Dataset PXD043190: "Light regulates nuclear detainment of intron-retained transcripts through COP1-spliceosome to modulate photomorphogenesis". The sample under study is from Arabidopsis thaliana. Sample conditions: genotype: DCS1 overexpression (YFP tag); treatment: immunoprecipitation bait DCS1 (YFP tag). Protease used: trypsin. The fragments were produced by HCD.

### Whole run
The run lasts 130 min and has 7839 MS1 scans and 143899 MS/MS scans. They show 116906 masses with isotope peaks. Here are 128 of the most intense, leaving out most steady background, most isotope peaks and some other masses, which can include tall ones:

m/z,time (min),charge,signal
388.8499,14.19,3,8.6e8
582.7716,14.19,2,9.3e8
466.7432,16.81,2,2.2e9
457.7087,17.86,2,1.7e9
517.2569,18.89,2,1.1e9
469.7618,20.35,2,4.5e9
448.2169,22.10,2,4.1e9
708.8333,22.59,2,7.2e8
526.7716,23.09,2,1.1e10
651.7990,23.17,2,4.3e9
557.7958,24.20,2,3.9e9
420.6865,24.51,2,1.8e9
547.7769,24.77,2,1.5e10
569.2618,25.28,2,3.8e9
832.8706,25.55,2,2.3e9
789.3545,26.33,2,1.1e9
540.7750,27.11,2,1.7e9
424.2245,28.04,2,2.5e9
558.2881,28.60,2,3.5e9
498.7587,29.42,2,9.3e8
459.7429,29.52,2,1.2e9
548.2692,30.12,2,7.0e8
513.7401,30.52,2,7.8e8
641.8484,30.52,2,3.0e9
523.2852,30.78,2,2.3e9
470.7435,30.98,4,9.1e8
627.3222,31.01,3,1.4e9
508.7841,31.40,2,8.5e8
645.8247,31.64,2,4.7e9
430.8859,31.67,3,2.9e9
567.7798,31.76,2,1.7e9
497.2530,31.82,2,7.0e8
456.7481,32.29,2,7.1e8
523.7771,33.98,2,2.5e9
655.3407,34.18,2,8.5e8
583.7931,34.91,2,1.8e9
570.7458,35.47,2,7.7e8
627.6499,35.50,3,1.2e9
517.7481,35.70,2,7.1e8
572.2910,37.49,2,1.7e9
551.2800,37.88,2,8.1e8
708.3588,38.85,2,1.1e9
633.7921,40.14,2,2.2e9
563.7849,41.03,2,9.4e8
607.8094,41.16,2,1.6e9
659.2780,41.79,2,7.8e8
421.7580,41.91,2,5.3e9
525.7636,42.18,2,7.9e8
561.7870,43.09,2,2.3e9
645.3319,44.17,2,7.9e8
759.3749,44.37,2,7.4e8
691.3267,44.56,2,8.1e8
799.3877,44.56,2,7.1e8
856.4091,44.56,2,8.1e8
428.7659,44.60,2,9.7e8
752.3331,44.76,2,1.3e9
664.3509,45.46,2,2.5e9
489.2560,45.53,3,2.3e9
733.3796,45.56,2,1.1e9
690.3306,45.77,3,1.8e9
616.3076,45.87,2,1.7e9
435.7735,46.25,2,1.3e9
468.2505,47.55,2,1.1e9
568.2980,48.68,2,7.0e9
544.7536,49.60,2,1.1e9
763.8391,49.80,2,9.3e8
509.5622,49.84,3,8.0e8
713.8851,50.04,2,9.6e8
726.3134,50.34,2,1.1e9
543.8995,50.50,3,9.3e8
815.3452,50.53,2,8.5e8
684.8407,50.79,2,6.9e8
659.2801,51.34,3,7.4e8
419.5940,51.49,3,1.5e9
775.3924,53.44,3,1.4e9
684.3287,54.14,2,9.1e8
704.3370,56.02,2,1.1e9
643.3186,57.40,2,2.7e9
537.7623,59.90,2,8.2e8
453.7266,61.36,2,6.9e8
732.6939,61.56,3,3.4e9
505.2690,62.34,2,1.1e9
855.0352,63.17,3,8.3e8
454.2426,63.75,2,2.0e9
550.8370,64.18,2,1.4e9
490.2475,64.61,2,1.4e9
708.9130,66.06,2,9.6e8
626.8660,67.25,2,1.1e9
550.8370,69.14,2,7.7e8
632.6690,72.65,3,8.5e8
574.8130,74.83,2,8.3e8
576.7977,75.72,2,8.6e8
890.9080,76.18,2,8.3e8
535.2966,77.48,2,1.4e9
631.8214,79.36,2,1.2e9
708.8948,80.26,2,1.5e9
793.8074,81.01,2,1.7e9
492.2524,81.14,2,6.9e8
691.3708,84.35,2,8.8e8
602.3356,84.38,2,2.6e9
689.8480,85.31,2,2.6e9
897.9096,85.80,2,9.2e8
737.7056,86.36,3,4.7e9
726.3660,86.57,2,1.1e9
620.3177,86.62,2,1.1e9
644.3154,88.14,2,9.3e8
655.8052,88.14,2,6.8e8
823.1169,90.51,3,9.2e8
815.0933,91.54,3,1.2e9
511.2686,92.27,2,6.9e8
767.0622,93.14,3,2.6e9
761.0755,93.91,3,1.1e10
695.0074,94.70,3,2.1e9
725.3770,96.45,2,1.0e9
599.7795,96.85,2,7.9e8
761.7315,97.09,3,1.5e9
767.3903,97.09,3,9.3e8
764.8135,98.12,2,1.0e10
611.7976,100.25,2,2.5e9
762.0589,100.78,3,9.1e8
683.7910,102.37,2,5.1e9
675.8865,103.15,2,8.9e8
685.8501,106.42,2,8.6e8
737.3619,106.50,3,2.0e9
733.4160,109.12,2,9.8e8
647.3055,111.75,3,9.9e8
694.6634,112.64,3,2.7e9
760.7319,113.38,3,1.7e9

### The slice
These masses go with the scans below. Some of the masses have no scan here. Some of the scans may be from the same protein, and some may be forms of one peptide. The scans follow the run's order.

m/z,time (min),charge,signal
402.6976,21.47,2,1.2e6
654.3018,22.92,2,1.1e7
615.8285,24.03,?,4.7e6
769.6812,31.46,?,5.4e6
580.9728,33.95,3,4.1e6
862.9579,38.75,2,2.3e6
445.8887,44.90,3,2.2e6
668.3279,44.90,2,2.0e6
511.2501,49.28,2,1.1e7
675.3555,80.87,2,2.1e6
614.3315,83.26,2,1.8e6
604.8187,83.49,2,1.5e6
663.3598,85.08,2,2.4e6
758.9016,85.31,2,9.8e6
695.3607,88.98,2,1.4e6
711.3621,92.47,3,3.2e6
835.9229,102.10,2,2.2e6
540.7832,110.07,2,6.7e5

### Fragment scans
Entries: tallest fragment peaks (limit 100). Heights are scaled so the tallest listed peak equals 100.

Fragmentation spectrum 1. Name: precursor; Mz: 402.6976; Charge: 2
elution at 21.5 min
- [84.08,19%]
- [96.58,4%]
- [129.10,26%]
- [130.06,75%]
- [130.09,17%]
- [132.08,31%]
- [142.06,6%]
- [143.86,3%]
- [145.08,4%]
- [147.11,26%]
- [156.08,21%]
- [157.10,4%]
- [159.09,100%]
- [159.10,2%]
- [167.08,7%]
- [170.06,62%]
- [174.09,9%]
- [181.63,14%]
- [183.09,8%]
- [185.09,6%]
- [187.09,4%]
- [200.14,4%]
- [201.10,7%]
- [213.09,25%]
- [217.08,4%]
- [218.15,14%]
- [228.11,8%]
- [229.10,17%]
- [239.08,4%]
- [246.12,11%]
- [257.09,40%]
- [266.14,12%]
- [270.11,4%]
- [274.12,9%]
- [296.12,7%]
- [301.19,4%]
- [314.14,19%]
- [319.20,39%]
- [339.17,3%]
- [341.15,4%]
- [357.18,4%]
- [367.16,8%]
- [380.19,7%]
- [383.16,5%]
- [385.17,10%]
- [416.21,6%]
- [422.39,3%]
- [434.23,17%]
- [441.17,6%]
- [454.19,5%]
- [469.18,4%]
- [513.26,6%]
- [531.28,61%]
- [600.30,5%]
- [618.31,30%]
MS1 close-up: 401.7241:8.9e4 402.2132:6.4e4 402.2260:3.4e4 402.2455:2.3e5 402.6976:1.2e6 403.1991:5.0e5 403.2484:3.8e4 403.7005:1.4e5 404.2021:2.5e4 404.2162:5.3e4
Ranking:
1. WSPDTAK, confident
Source protein: Actin-depolymerizing factor 2 (ADF2, Q39251)
Identified fragments: 84.08 -> immonium K-NH3; 129.10 -> y1-H2O; 130.09 -> y1-NH3; 147.11 -> y1; 157.10 -> internal-SP-CO; 159.09 -> immonium W; 167.08 -> internal-SP-H2O; 185.09 -> internal-SP; 200.14 -> y2-H2O; 213.09 -> internal-PD; 217.08 -> internal-DT; 218.15 -> y2; 246.12 -> a2; 266.14 -> y5 2+; 274.12 -> b2; 296.12 -> internal-PDT-H2O; 301.19 -> y3-H2O; 314.14 -> internal-PDT; 319.20 -> y3; 385.17 -> internal-PDTA; 416.21 -> y4-H2O; 434.23 -> y4; 513.26 -> y5-H2O; 531.28 -> y5; 600.30 -> y6-H2O; 618.31 -> y6

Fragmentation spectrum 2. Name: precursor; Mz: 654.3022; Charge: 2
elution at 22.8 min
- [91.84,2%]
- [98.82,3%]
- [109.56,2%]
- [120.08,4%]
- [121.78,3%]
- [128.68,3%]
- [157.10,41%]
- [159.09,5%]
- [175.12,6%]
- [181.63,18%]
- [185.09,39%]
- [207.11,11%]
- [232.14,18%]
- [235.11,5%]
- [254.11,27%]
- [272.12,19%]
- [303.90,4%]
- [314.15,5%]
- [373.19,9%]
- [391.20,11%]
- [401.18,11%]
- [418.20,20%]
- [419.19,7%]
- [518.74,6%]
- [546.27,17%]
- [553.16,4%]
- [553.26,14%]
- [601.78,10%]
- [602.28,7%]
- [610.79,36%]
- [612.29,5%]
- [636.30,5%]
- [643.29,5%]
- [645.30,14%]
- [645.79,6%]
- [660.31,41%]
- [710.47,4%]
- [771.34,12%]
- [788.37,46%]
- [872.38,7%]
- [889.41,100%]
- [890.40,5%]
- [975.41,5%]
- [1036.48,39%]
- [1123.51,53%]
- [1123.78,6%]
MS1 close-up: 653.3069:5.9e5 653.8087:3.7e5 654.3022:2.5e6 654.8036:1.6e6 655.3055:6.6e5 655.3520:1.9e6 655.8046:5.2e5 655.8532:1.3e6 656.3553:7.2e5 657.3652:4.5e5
Ranking:
1. SPSFTQNQGEGR, confident
Source protein: Protein SUPPRESSOR OF QUENCHING 1, chloroplastic (SOQ1, Q8VZ10)
Identified fragments: 120.08 -> immonium F; 157.10 -> a2; 175.12 -> y1; 185.09 -> b2; 207.11 -> internal-SF-CO; 232.14 -> y2; 235.11 -> internal-SF; 254.11 -> b3-H2O; 272.12 -> b3; 391.20 -> a4; 401.18 -> b4-H2O; 418.20 -> y4; 419.19 -> b4; 518.74 -> y9 2+; 546.27 -> y5; 553.26 -> y10-H2O 2+; 601.78 -> y11-H2O 2+; 602.28 -> y11-NH3 2+; 610.79 -> y11 2+; 645.30 -> p-H2O 2+; 645.79 -> p-NH3 2+; 660.31 -> y6; 771.34 -> y7-NH3; 788.37 -> y7; 872.38 -> b8-H2O; 889.41 -> y8; 890.40 -> b8; 1036.48 -> y9; 1123.51 -> y10

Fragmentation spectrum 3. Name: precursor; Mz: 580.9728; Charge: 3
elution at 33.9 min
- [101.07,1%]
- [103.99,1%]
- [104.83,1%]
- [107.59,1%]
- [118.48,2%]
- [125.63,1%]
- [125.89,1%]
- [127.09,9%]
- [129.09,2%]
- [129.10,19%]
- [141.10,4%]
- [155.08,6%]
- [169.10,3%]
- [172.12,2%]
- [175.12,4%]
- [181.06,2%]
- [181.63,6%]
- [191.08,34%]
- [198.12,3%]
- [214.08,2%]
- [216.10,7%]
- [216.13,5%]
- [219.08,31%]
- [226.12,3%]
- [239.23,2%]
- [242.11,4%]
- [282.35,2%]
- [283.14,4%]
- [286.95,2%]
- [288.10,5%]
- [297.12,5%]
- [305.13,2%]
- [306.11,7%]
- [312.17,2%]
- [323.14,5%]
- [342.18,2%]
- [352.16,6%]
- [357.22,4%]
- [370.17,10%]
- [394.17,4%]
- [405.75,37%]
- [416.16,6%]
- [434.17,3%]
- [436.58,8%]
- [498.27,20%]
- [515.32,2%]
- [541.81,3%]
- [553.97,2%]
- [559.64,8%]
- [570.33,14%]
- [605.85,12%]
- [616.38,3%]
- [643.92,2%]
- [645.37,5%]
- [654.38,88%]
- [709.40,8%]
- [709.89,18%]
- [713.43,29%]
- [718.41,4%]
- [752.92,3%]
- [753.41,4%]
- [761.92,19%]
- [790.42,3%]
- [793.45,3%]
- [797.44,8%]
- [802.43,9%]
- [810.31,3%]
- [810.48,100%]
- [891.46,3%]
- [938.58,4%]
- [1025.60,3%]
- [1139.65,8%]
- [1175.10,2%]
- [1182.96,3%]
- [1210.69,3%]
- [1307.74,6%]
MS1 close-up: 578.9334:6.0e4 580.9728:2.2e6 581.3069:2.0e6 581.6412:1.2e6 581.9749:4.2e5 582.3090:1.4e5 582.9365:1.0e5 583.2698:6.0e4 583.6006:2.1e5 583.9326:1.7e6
Ranking:
1. M[Oxidation]ASQPAGGSKPPTVQIR, confident
Source protein: Ras-related protein RABD2c (RABD2C, Q9SEH3)
Identified fragments: 101.07 -> immonium Q; 141.10 -> internal-PA-CO; 155.08 -> b2-CH4SO; 169.10 -> internal-PA; 175.12 -> y1; 191.08 -> a2; 198.12 -> internal-QP-CO; 216.10 -> internal-SQ; 216.13 -> internal-SK; 219.08 -> b2; 226.12 -> internal-QP; 242.11 -> b3-CH4SO; 283.14 -> internal-PAGG; 288.10 -> b3-H2O; 306.11 -> b3; 357.22 -> y6 2+; 370.17 -> b4-CH4SO; 405.75 -> y7 2+; 416.16 -> b4-H2O; 434.17 -> b4; 498.27 -> internal-PAGGSK; 515.32 -> y4; 541.81 -> y10 2+; 559.64 -> p-CH4SO 3+; 570.33 -> y11 2+; 605.85 -> y12 2+; 616.38 -> y5; 645.37 -> y13-H2O 2+; 654.38 -> y13 2+; 709.40 -> y14-H2O 2+; 709.89 -> y14-NH3 2+; 713.43 -> y6; 718.41 -> y14 2+; 752.92 -> y15-H2O 2+; 753.41 -> y15-NH3 2+; 761.92 -> y15 2+; 793.45 -> y7-NH3; 797.44 -> y16 2+; 810.48 -> y7; 938.58 -> y8; 1025.60 -> y9; 1139.65 -> y11; 1210.69 -> y12; 1307.74 -> y13

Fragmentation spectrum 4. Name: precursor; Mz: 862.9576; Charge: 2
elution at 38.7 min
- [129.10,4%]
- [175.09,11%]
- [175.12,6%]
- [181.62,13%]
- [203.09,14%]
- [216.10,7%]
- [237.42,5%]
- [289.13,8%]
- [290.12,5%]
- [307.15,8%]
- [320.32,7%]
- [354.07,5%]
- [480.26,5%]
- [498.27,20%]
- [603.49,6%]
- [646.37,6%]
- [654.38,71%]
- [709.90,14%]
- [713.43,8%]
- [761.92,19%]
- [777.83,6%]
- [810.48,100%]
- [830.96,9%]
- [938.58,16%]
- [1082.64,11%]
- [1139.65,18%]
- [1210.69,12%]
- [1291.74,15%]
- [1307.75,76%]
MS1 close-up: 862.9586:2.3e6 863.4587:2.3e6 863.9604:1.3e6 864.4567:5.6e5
Against scan 3, this peptide measures about 16.00 Da lighter. Recurring here: scan 3's y6, y7, y8, y11, y12, y13, y13 2+ and y15 2+. Shifted by that mass: that scan's b2 to 203.09, b3 to 290.12.
Ranking:
1. MASQPAGGSKPPTVQIR, confident
Source protein: Ras-related protein RABD2c (RABD2C, Q9SEH3)
Identified fragments: 175.09 -> a2; 175.12 -> y1; 203.09 -> b2; 216.10 -> internal-SQ; 290.12 -> b3; 498.27 -> internal-PAGGSK; 654.38 -> y13 2+; 709.90 -> y14-NH3 2+; 713.43 -> y6; 761.92 -> y15 2+; 810.48 -> y7; 938.58 -> y8; 1082.64 -> y10; 1139.65 -> y11; 1210.69 -> y12; 1307.75 -> y13

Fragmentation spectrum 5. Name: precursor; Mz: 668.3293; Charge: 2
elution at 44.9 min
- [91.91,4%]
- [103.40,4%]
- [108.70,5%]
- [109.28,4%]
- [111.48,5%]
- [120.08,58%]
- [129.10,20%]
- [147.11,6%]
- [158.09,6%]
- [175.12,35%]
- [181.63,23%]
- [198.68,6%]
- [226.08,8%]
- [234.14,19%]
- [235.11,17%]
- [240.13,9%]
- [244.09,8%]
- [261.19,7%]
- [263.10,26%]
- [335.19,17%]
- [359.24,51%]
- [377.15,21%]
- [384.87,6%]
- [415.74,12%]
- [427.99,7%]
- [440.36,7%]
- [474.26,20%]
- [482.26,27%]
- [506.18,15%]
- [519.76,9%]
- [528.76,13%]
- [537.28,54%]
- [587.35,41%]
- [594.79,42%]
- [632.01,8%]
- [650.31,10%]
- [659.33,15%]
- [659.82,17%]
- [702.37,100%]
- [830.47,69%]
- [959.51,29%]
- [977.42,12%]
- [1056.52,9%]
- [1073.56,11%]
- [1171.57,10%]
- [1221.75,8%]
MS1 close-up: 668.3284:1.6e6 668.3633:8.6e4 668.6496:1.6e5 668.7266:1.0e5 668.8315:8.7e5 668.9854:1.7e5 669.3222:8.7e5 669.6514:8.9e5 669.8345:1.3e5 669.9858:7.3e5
Ranking:
1. FDNEKDLDAIR, confident
Source protein: Protein SUPPRESSOR OF QUENCHING 1, chloroplastic (SOQ1, Q8VZ10)
Identified fragments: 120.08 -> immonium F; 158.09 -> y1-NH3; 175.12 -> y1; 226.08 -> internal-NE-H2O; 235.11 -> a2; 244.09 -> internal-NE; 263.10 -> b2; 359.24 -> y3; 377.15 -> b3; 415.74 -> y7 2+; 474.26 -> y4; 506.18 -> b4; 537.28 -> y9 2+; 587.35 -> y5; 594.79 -> y10 2+; 659.82 -> p-NH3 2+; 702.37 -> y6; 830.47 -> y7; 959.51 -> y8; 977.42 -> b8; 1056.52 -> y9-NH3; 1073.56 -> y9

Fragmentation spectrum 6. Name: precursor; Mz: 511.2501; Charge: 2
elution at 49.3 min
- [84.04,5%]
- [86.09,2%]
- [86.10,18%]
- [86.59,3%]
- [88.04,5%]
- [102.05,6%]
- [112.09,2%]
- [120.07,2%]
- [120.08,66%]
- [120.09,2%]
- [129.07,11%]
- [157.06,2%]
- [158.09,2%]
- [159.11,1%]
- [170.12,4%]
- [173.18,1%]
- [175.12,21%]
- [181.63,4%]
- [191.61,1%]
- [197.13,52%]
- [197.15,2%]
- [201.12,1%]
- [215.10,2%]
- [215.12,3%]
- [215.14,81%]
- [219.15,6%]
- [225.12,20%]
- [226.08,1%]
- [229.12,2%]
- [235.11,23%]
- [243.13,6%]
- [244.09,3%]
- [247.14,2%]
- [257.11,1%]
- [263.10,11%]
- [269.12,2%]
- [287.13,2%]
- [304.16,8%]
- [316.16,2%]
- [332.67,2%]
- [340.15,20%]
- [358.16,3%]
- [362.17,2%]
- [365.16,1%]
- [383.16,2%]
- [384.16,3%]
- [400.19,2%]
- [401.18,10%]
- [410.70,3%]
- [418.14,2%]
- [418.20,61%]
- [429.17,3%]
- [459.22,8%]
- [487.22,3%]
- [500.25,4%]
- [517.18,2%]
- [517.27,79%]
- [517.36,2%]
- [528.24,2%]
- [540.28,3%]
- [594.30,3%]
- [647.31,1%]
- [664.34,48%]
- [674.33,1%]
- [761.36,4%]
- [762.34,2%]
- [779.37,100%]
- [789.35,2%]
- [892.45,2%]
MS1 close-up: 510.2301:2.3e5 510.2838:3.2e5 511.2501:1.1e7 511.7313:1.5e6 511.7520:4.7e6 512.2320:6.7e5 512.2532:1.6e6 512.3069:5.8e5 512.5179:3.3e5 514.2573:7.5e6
Ranking:
1. EIDFVNER, confident
Source protein: Protein SUPPRESSOR OF QUENCHING 1, chloroplastic (SOQ1, Q8VZ10)
Identified fragments: 84.04 -> immonium E-H2O; 86.10 -> immonium L/I; 88.04 -> immonium D; 102.05 -> a1; 112.09 -> immonium R-NH3; 120.08 -> immonium F; 158.09 -> y1-NH3; 175.12 -> y1; 201.12 -> internal-ID-CO; 215.14 -> a2; 219.15 -> internal-FV-CO; 225.12 -> b2-H2O; 226.08 -> internal-NE-H2O; 229.12 -> internal-ID; 235.11 -> internal-DF-CO; 243.13 -> b2; 244.09 -> internal-NE; 247.14 -> internal-FV; 263.10 -> internal-DF; 287.13 -> y2-NH3; 304.16 -> y2; 332.67 -> y5 2+; 340.15 -> b3-H2O; 358.16 -> b3; 362.17 -> internal-DFV; 400.19 -> y3-H2O; 401.18 -> y3-NH3; 418.20 -> y3; 487.22 -> b4-H2O; 500.25 -> y4-NH3; 517.27 -> y4; 647.31 -> y5-NH3; 664.34 -> y5; 761.36 -> y6-H2O; 762.34 -> y6-NH3; 779.37 -> y6; 892.45 -> y7

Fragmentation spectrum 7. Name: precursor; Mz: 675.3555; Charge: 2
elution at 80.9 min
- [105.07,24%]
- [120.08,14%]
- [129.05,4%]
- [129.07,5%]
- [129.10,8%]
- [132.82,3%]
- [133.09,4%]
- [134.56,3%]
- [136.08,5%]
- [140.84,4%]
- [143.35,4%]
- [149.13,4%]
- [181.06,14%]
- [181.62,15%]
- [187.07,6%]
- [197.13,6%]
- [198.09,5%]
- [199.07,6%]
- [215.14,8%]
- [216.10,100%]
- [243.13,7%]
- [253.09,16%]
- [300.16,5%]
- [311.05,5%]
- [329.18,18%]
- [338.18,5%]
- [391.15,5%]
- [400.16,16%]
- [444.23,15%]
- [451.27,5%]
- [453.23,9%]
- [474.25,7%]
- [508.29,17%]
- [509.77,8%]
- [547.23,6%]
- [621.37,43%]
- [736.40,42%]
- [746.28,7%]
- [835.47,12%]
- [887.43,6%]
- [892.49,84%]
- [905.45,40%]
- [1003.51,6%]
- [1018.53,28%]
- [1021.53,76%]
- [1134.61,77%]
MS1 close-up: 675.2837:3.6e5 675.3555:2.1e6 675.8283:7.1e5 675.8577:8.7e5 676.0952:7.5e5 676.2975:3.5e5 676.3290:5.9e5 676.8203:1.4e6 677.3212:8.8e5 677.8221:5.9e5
Ranking:
1. SQLEGVDLGIYR, confident
Source protein: Vacuolar protein sorting-associated protein 35C (VPS35C, A8R7K9)
Identified fragments: 136.08 -> immonium Y; 187.07 -> internal-EG; 198.09 -> b2-H2O; 199.07 -> b2-NH3; 215.14 -> internal-LE-CO; 216.10 -> b2; 243.13 -> internal-LE; 300.16 -> internal-LEG; 329.18 -> b3; 338.18 -> y2; 451.27 -> y3; 508.29 -> y4; 621.37 -> y5; 736.40 -> y6; 835.47 -> y7; 892.49 -> y8; 1021.53 -> y9; 1134.61 -> y10

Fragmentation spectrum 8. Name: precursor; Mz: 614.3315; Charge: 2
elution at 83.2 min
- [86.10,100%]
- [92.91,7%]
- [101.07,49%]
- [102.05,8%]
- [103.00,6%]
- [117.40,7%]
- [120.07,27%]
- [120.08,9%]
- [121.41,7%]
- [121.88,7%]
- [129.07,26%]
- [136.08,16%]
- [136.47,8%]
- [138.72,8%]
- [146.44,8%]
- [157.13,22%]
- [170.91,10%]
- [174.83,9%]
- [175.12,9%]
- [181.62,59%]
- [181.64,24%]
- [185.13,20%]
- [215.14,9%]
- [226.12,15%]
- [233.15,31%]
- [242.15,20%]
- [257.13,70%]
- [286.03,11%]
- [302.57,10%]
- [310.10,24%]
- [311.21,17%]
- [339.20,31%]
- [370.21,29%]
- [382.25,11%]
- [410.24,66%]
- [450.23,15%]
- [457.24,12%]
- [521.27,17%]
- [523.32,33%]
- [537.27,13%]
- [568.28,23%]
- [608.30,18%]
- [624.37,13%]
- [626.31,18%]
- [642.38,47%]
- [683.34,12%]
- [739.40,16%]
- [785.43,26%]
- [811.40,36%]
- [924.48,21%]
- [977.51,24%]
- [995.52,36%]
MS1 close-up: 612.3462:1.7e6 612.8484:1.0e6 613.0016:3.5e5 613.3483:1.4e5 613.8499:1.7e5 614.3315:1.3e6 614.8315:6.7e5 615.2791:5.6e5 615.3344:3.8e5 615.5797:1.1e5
Ranking:
1. GAQLSEPAGLAIT, confident
Source protein: Protein SUPPRESSOR OF QUENCHING 1, chloroplastic (SOQ1, Q8VZ10)
Identified fragments: 86.10 -> immonium L/I; 101.07 -> a2; 102.05 -> y1-H2O; 120.07 -> y1; 129.07 -> b2; 157.13 -> internal-LA-CO; 185.13 -> internal-LA; 215.14 -> y2-H2O; 226.12 -> internal-PAG; 233.15 -> y2; 242.15 -> internal-QL; 257.13 -> b3; 339.20 -> internal-PAGL; 370.21 -> b4; 410.24 -> internal-PAGLA; 457.24 -> b5; 523.32 -> internal-PAGLAI; 568.28 -> b6-H2O; 624.37 -> y7-H2O; 642.38 -> y7; 683.34 -> b7; 811.40 -> b9; 924.48 -> b10; 977.51 -> b11-H2O; 995.52 -> b11

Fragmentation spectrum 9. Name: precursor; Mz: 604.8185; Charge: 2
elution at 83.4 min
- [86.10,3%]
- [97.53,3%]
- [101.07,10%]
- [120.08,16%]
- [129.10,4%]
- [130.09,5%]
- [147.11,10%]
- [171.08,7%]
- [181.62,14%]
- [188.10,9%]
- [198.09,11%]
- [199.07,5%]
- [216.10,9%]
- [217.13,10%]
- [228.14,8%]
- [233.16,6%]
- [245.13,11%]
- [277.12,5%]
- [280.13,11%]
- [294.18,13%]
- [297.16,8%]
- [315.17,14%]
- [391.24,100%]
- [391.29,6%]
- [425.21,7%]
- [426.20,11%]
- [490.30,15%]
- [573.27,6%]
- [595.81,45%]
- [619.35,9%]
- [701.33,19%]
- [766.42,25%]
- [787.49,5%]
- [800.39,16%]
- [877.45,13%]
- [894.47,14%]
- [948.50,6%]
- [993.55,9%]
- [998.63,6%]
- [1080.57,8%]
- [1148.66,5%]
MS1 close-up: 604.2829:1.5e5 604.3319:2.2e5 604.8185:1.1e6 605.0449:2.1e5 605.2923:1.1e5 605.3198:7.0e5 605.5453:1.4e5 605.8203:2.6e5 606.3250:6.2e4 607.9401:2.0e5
Ranking:
1. QSVQFEVPFK, confident
Source protein: Protein SUPPRESSOR OF QUENCHING 1, chloroplastic (SOQ1, Q8VZ10)
Identified fragments: 101.07 -> a1; 120.08 -> immonium F; 129.10 -> y1-H2O; 130.09 -> y1-NH3; 147.11 -> y1; 188.10 -> a2; 198.09 -> b2-H2O; 199.07 -> b2-NH3; 216.10 -> b2; 217.13 -> internal-PF-CO; 228.14 -> internal-VQ; 245.13 -> internal-PF; 277.12 -> internal-FE; 294.18 -> y2; 297.16 -> b3-H2O; 315.17 -> b3; 391.24 -> y3; 425.21 -> b4-H2O; 426.20 -> b4-NH3; 490.30 -> y4; 573.27 -> b5-NH3; 595.81 -> p-H2O 2+; 619.35 -> y5; 701.33 -> b6-H2O; 766.42 -> y6; 800.39 -> b7-H2O; 877.45 -> y7-NH3; 894.47 -> y7; 993.55 -> y8; 1080.57 -> y9

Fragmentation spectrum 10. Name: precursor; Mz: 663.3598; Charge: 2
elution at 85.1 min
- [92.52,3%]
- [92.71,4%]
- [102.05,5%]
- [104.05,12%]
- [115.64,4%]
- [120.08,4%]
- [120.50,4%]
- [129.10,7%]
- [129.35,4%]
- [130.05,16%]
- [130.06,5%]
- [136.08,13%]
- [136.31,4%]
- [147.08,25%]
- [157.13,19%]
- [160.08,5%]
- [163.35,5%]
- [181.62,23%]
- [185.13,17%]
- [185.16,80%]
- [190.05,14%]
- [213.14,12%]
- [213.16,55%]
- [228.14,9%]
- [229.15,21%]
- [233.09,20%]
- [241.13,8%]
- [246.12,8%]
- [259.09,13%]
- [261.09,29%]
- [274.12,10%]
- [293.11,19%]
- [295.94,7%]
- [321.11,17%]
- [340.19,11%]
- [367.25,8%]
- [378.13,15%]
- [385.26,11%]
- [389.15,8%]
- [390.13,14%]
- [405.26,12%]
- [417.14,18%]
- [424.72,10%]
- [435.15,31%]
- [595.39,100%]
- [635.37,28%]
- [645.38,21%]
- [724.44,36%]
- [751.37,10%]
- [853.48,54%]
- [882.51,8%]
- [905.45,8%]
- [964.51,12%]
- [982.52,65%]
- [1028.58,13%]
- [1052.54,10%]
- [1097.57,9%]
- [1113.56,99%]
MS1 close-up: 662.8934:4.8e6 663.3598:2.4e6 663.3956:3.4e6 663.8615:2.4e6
Ranking:
1. LVMEEEPLRPL, confident
Source protein: Arginase 1, mitochondrial (ARGAH1, P46637) (or a close relative)
Identified fragments: 102.05 -> immonium E; 104.05 -> immonium M; 185.16 -> a2; 213.16 -> b2; 229.15 -> y2; 233.09 -> internal-ME-CO; 259.09 -> internal-EE; 261.09 -> internal-ME; 367.25 -> y3-H2O; 385.26 -> y3; 390.13 -> internal-MEE; 595.39 -> y5; 724.44 -> y6; 853.48 -> y7; 964.51 -> y8-H2O; 982.52 -> y8; 1097.57 -> b9; 1113.56 -> y9

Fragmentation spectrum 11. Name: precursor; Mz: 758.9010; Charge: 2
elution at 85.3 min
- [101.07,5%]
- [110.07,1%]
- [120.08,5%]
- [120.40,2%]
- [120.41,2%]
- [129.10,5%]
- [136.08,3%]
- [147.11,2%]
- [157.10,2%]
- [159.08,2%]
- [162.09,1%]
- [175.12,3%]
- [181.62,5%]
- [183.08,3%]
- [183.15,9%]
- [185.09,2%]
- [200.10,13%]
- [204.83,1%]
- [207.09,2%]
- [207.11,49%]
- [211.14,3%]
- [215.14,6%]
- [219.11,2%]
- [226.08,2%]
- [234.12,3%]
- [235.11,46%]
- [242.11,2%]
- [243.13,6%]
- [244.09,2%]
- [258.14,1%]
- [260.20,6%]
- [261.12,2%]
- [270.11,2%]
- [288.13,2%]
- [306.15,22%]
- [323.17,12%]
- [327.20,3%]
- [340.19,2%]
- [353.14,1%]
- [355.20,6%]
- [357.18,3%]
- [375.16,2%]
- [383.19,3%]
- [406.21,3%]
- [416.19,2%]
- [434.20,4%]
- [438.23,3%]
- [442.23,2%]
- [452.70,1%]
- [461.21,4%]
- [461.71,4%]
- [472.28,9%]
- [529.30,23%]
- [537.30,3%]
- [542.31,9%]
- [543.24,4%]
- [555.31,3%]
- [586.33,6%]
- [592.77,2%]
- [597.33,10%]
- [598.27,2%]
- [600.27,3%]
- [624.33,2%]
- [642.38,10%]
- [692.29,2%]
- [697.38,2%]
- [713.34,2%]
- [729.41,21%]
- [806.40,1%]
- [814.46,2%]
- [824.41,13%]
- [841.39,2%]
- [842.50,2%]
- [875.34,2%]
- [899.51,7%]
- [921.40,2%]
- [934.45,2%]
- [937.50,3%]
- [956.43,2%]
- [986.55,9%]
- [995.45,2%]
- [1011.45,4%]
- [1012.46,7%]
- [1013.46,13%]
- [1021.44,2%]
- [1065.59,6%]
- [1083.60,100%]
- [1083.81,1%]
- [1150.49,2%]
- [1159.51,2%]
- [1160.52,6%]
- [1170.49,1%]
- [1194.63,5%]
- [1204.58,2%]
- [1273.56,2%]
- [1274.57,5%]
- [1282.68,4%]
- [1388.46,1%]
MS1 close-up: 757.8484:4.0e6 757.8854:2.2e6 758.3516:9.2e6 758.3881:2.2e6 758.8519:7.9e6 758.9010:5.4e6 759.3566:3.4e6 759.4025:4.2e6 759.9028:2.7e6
Ranking:
1. SFAQPSGISLGPDLK, confident
Source protein: Protein SUPPRESSOR OF QUENCHING 1, chloroplastic (SOQ1, Q8VZ10)
Identified fragments: 101.07 -> immonium Q; 120.08 -> immonium F; 129.10 -> y1-H2O; 147.11 -> y1; 157.10 -> internal-PS-CO; 185.09 -> internal-PS; 200.10 -> internal-AQ; 207.11 -> a2; 219.11 -> internal-FA; 235.11 -> b2; 242.11 -> internal-PSG; 258.14 -> internal-SGI; 260.20 -> y2; 270.11 -> internal-GPD; 288.13 -> b3-H2O; 306.15 -> b3; 355.20 -> internal-PSGI; 383.19 -> internal-LGPD; 406.21 -> a4; 416.19 -> b4-H2O; 434.20 -> b4; 442.23 -> internal-PSGIS; 472.28 -> y4; 529.30 -> y5; 542.31 -> y11 2+; 555.31 -> internal-PSGISL; 597.33 -> y12-H2O 2+; 600.27 -> b6-H2O; 642.38 -> y6; 729.41 -> y7; 842.50 -> y8; 899.51 -> y9; 986.55 -> y10; 1065.59 -> y11-H2O; 1083.60 -> y11; 1194.63 -> y12-NH3; 1282.68 -> y13

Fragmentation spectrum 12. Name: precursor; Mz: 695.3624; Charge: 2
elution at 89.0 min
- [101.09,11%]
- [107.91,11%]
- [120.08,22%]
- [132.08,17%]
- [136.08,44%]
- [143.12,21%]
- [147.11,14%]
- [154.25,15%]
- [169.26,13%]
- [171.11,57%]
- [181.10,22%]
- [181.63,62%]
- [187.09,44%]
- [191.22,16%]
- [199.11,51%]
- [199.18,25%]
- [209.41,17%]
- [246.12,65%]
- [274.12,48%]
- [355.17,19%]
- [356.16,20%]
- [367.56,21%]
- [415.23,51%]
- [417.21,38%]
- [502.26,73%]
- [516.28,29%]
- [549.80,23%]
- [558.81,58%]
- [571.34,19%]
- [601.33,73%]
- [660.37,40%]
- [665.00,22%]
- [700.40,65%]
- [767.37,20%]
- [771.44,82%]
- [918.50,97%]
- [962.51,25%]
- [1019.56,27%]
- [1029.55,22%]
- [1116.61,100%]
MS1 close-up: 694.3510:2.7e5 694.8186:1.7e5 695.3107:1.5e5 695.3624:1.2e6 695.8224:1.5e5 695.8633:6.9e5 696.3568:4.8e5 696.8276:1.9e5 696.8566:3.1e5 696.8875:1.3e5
Ranking:
1. SWPTFAVVSPNGK, confident
Source protein: Protein SUPPRESSOR OF QUENCHING 1, chloroplastic (SOQ1, Q8VZ10)
Identified fragments: 120.08 -> immonium F; 143.12 -> internal-AV-CO; 147.11 -> y1; 171.11 -> internal-AV; 181.10 -> internal-PT-H2O; 199.11 -> internal-PT; 246.12 -> a2; 274.12 -> b2; 356.16 -> internal-SPNG; 415.23 -> y4; 417.21 -> internal-PTFA; 502.26 -> y5; 516.28 -> internal-PTFAV; 549.80 -> y11-H2O 2+; 558.81 -> y11 2+; 601.33 -> y6; 700.40 -> y7; 771.44 -> y8; 918.50 -> y9; 1019.56 -> y10; 1116.61 -> y11

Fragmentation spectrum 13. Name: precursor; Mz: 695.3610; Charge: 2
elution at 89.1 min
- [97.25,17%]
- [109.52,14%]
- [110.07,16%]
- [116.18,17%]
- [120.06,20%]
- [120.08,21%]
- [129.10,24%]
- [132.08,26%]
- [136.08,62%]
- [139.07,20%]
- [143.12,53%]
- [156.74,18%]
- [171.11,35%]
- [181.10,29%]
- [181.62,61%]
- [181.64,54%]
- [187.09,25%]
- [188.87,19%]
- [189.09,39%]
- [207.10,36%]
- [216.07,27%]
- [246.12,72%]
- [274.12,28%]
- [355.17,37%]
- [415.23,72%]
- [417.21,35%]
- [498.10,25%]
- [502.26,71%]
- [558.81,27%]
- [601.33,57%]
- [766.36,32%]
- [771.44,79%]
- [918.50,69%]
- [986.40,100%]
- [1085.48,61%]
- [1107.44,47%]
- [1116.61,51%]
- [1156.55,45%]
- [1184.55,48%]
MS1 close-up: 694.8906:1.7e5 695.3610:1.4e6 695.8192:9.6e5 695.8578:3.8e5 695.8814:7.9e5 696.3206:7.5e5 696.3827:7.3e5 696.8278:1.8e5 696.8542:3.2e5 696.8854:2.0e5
Same precursor as scan 12 and at about the same time. The peaks in common include that scan's b2, y4, y5, y6, y8, y9, y11 and y11 2+.
Ranking:
1. SWPTFAVVSPNGK, confident
Source protein: Protein SUPPRESSOR OF QUENCHING 1, chloroplastic (SOQ1, Q8VZ10)
Identified fragments: 120.08 -> immonium F; 129.10 -> y1-H2O; 246.12 -> a2; 274.12 -> b2; 415.23 -> y4; 417.21 -> internal-PTFA; 502.26 -> y5; 558.81 -> y11 2+; 601.33 -> y6; 771.44 -> y8; 918.50 -> y9; 1116.61 -> y11

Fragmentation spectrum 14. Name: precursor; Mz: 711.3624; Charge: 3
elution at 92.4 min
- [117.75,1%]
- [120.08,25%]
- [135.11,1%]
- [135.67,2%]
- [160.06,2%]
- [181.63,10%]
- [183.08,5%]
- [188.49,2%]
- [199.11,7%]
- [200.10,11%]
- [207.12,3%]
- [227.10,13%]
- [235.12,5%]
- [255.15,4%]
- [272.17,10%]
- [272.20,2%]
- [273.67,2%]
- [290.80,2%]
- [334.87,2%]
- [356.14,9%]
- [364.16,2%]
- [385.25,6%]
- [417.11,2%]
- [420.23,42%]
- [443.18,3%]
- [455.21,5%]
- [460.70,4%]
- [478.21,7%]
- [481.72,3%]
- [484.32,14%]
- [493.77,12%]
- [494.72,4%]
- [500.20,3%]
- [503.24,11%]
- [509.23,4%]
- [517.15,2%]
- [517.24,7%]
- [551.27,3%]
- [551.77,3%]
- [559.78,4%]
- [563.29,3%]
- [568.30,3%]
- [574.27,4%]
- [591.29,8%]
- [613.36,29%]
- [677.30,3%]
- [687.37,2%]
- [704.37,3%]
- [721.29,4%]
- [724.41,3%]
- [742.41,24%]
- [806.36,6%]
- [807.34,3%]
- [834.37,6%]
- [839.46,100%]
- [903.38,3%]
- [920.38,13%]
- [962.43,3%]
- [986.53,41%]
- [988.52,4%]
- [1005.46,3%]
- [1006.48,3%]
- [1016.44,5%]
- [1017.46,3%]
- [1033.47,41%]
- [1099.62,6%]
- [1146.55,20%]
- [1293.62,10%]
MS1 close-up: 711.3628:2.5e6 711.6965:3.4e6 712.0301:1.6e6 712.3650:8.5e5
Ranking: no confident match

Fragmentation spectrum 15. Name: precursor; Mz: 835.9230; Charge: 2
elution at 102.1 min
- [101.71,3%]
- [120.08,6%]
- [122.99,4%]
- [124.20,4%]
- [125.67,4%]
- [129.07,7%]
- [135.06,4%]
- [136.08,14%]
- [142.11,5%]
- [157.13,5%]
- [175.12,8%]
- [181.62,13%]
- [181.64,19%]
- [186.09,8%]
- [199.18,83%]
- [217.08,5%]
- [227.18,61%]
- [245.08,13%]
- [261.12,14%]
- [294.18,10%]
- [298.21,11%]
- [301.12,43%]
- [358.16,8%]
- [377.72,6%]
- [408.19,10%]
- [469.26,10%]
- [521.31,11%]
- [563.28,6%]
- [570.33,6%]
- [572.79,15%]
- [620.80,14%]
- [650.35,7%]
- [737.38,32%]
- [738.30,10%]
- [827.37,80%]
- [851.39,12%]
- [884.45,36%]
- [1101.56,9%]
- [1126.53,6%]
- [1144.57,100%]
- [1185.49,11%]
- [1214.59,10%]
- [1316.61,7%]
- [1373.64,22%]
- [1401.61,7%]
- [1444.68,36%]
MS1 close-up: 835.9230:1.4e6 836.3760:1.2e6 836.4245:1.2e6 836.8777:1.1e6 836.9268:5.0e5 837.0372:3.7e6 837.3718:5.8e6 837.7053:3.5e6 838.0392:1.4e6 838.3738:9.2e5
Ranking:
1. LLAGGDPYFSENLFK, confident
Source protein: Protein SUPPRESSOR OF QUENCHING 1, chloroplastic (SOQ1, Q8VZ10)
Identified fragments: 120.08 -> immonium F; 129.07 -> internal-AG; 136.08 -> immonium Y; 186.09 -> internal-AGG; 199.18 -> a2; 217.08 -> internal-SE; 227.18 -> b2; 261.12 -> internal-PY; 294.18 -> y2; 298.21 -> b3; 301.12 -> internal-AGGD; 408.19 -> internal-PYF; 521.31 -> y4; 572.79 -> y9 2+; 650.35 -> y5; 737.38 -> y6; 884.45 -> y7; 1144.57 -> y9; 1316.61 -> y11; 1373.64 -> y12; 1444.68 -> y13

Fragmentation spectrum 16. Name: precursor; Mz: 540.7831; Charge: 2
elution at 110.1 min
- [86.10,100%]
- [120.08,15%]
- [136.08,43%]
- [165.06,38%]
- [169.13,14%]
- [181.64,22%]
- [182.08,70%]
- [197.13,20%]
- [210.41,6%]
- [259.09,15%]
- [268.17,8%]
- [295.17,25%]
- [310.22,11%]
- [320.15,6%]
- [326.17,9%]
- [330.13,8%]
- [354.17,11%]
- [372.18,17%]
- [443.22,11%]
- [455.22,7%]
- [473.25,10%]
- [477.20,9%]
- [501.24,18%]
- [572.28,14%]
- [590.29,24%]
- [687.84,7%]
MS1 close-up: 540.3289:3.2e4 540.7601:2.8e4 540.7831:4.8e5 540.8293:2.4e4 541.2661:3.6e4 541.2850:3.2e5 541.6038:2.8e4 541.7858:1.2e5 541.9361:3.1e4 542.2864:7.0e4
Ranking:
1. EELFAPVLY, confident
Source protein: Aldehyde dehydrogenase family 7 member B4 (ALDH7B4, Q9SYG7)
Identified fragments: 86.10 -> immonium L/I; 120.08 -> immonium F; 136.08 -> immonium Y; 169.13 -> internal-PV-CO; 182.08 -> y1; 197.13 -> internal-PV; 259.09 -> b2; 268.17 -> internal-APV; 295.17 -> y2; 310.22 -> internal-PVL; 354.17 -> b3-H2O; 372.18 -> b3; 501.24 -> b4-H2O; 572.28 -> b5-H2O; 590.29 -> b5

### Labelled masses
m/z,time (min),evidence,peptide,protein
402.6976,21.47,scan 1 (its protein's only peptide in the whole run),WSPDTAK,ADF2 (rests on one peptide)
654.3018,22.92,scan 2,SPSFTQNQGEGR,SOQ1
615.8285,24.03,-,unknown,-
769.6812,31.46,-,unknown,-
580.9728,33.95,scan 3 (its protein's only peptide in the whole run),M[Oxidation]ASQPAGGSKPPTVQIR,RABD2C (rests on one peptide)
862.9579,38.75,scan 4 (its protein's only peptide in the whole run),MASQPAGGSKPPTVQIR,RABD2C (rests on one peptide)
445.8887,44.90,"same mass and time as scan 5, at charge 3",FDNEKDLDAIR,SOQ1
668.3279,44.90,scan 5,FDNEKDLDAIR,SOQ1
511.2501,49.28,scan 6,EIDFVNER,SOQ1
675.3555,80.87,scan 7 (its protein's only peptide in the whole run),SQLEGVDLGIYR,VPS35C (rests on one peptide)
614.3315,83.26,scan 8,GAQLSEPAGLAIT,SOQ1
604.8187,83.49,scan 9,QSVQFEVPFK,SOQ1
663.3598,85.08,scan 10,LVMEEEPLRPL,ARGAH1 (or a close relative)
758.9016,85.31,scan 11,SFAQPSGISLGPDLK,SOQ1
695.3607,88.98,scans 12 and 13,SWPTFAVVSPNGK,SOQ1
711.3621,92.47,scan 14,unknown,-
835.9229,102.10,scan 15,LLAGGDPYFSENLFK,SOQ1
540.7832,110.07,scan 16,EELFAPVLY,ALDH7B4

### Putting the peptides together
- Scans 2, 5, 6, 8, 9, 11, 12, 13 and 15: 8 peptides of Protein SUPPRESSOR OF QUENCHING 1, chloroplastic (SOQ1, Q8VZ10). These scans cover residues 365-376, 463-473, 501-513, 649-656, 737-751, 775-789, 854-866 and 1015-1024 of its 1055 residues.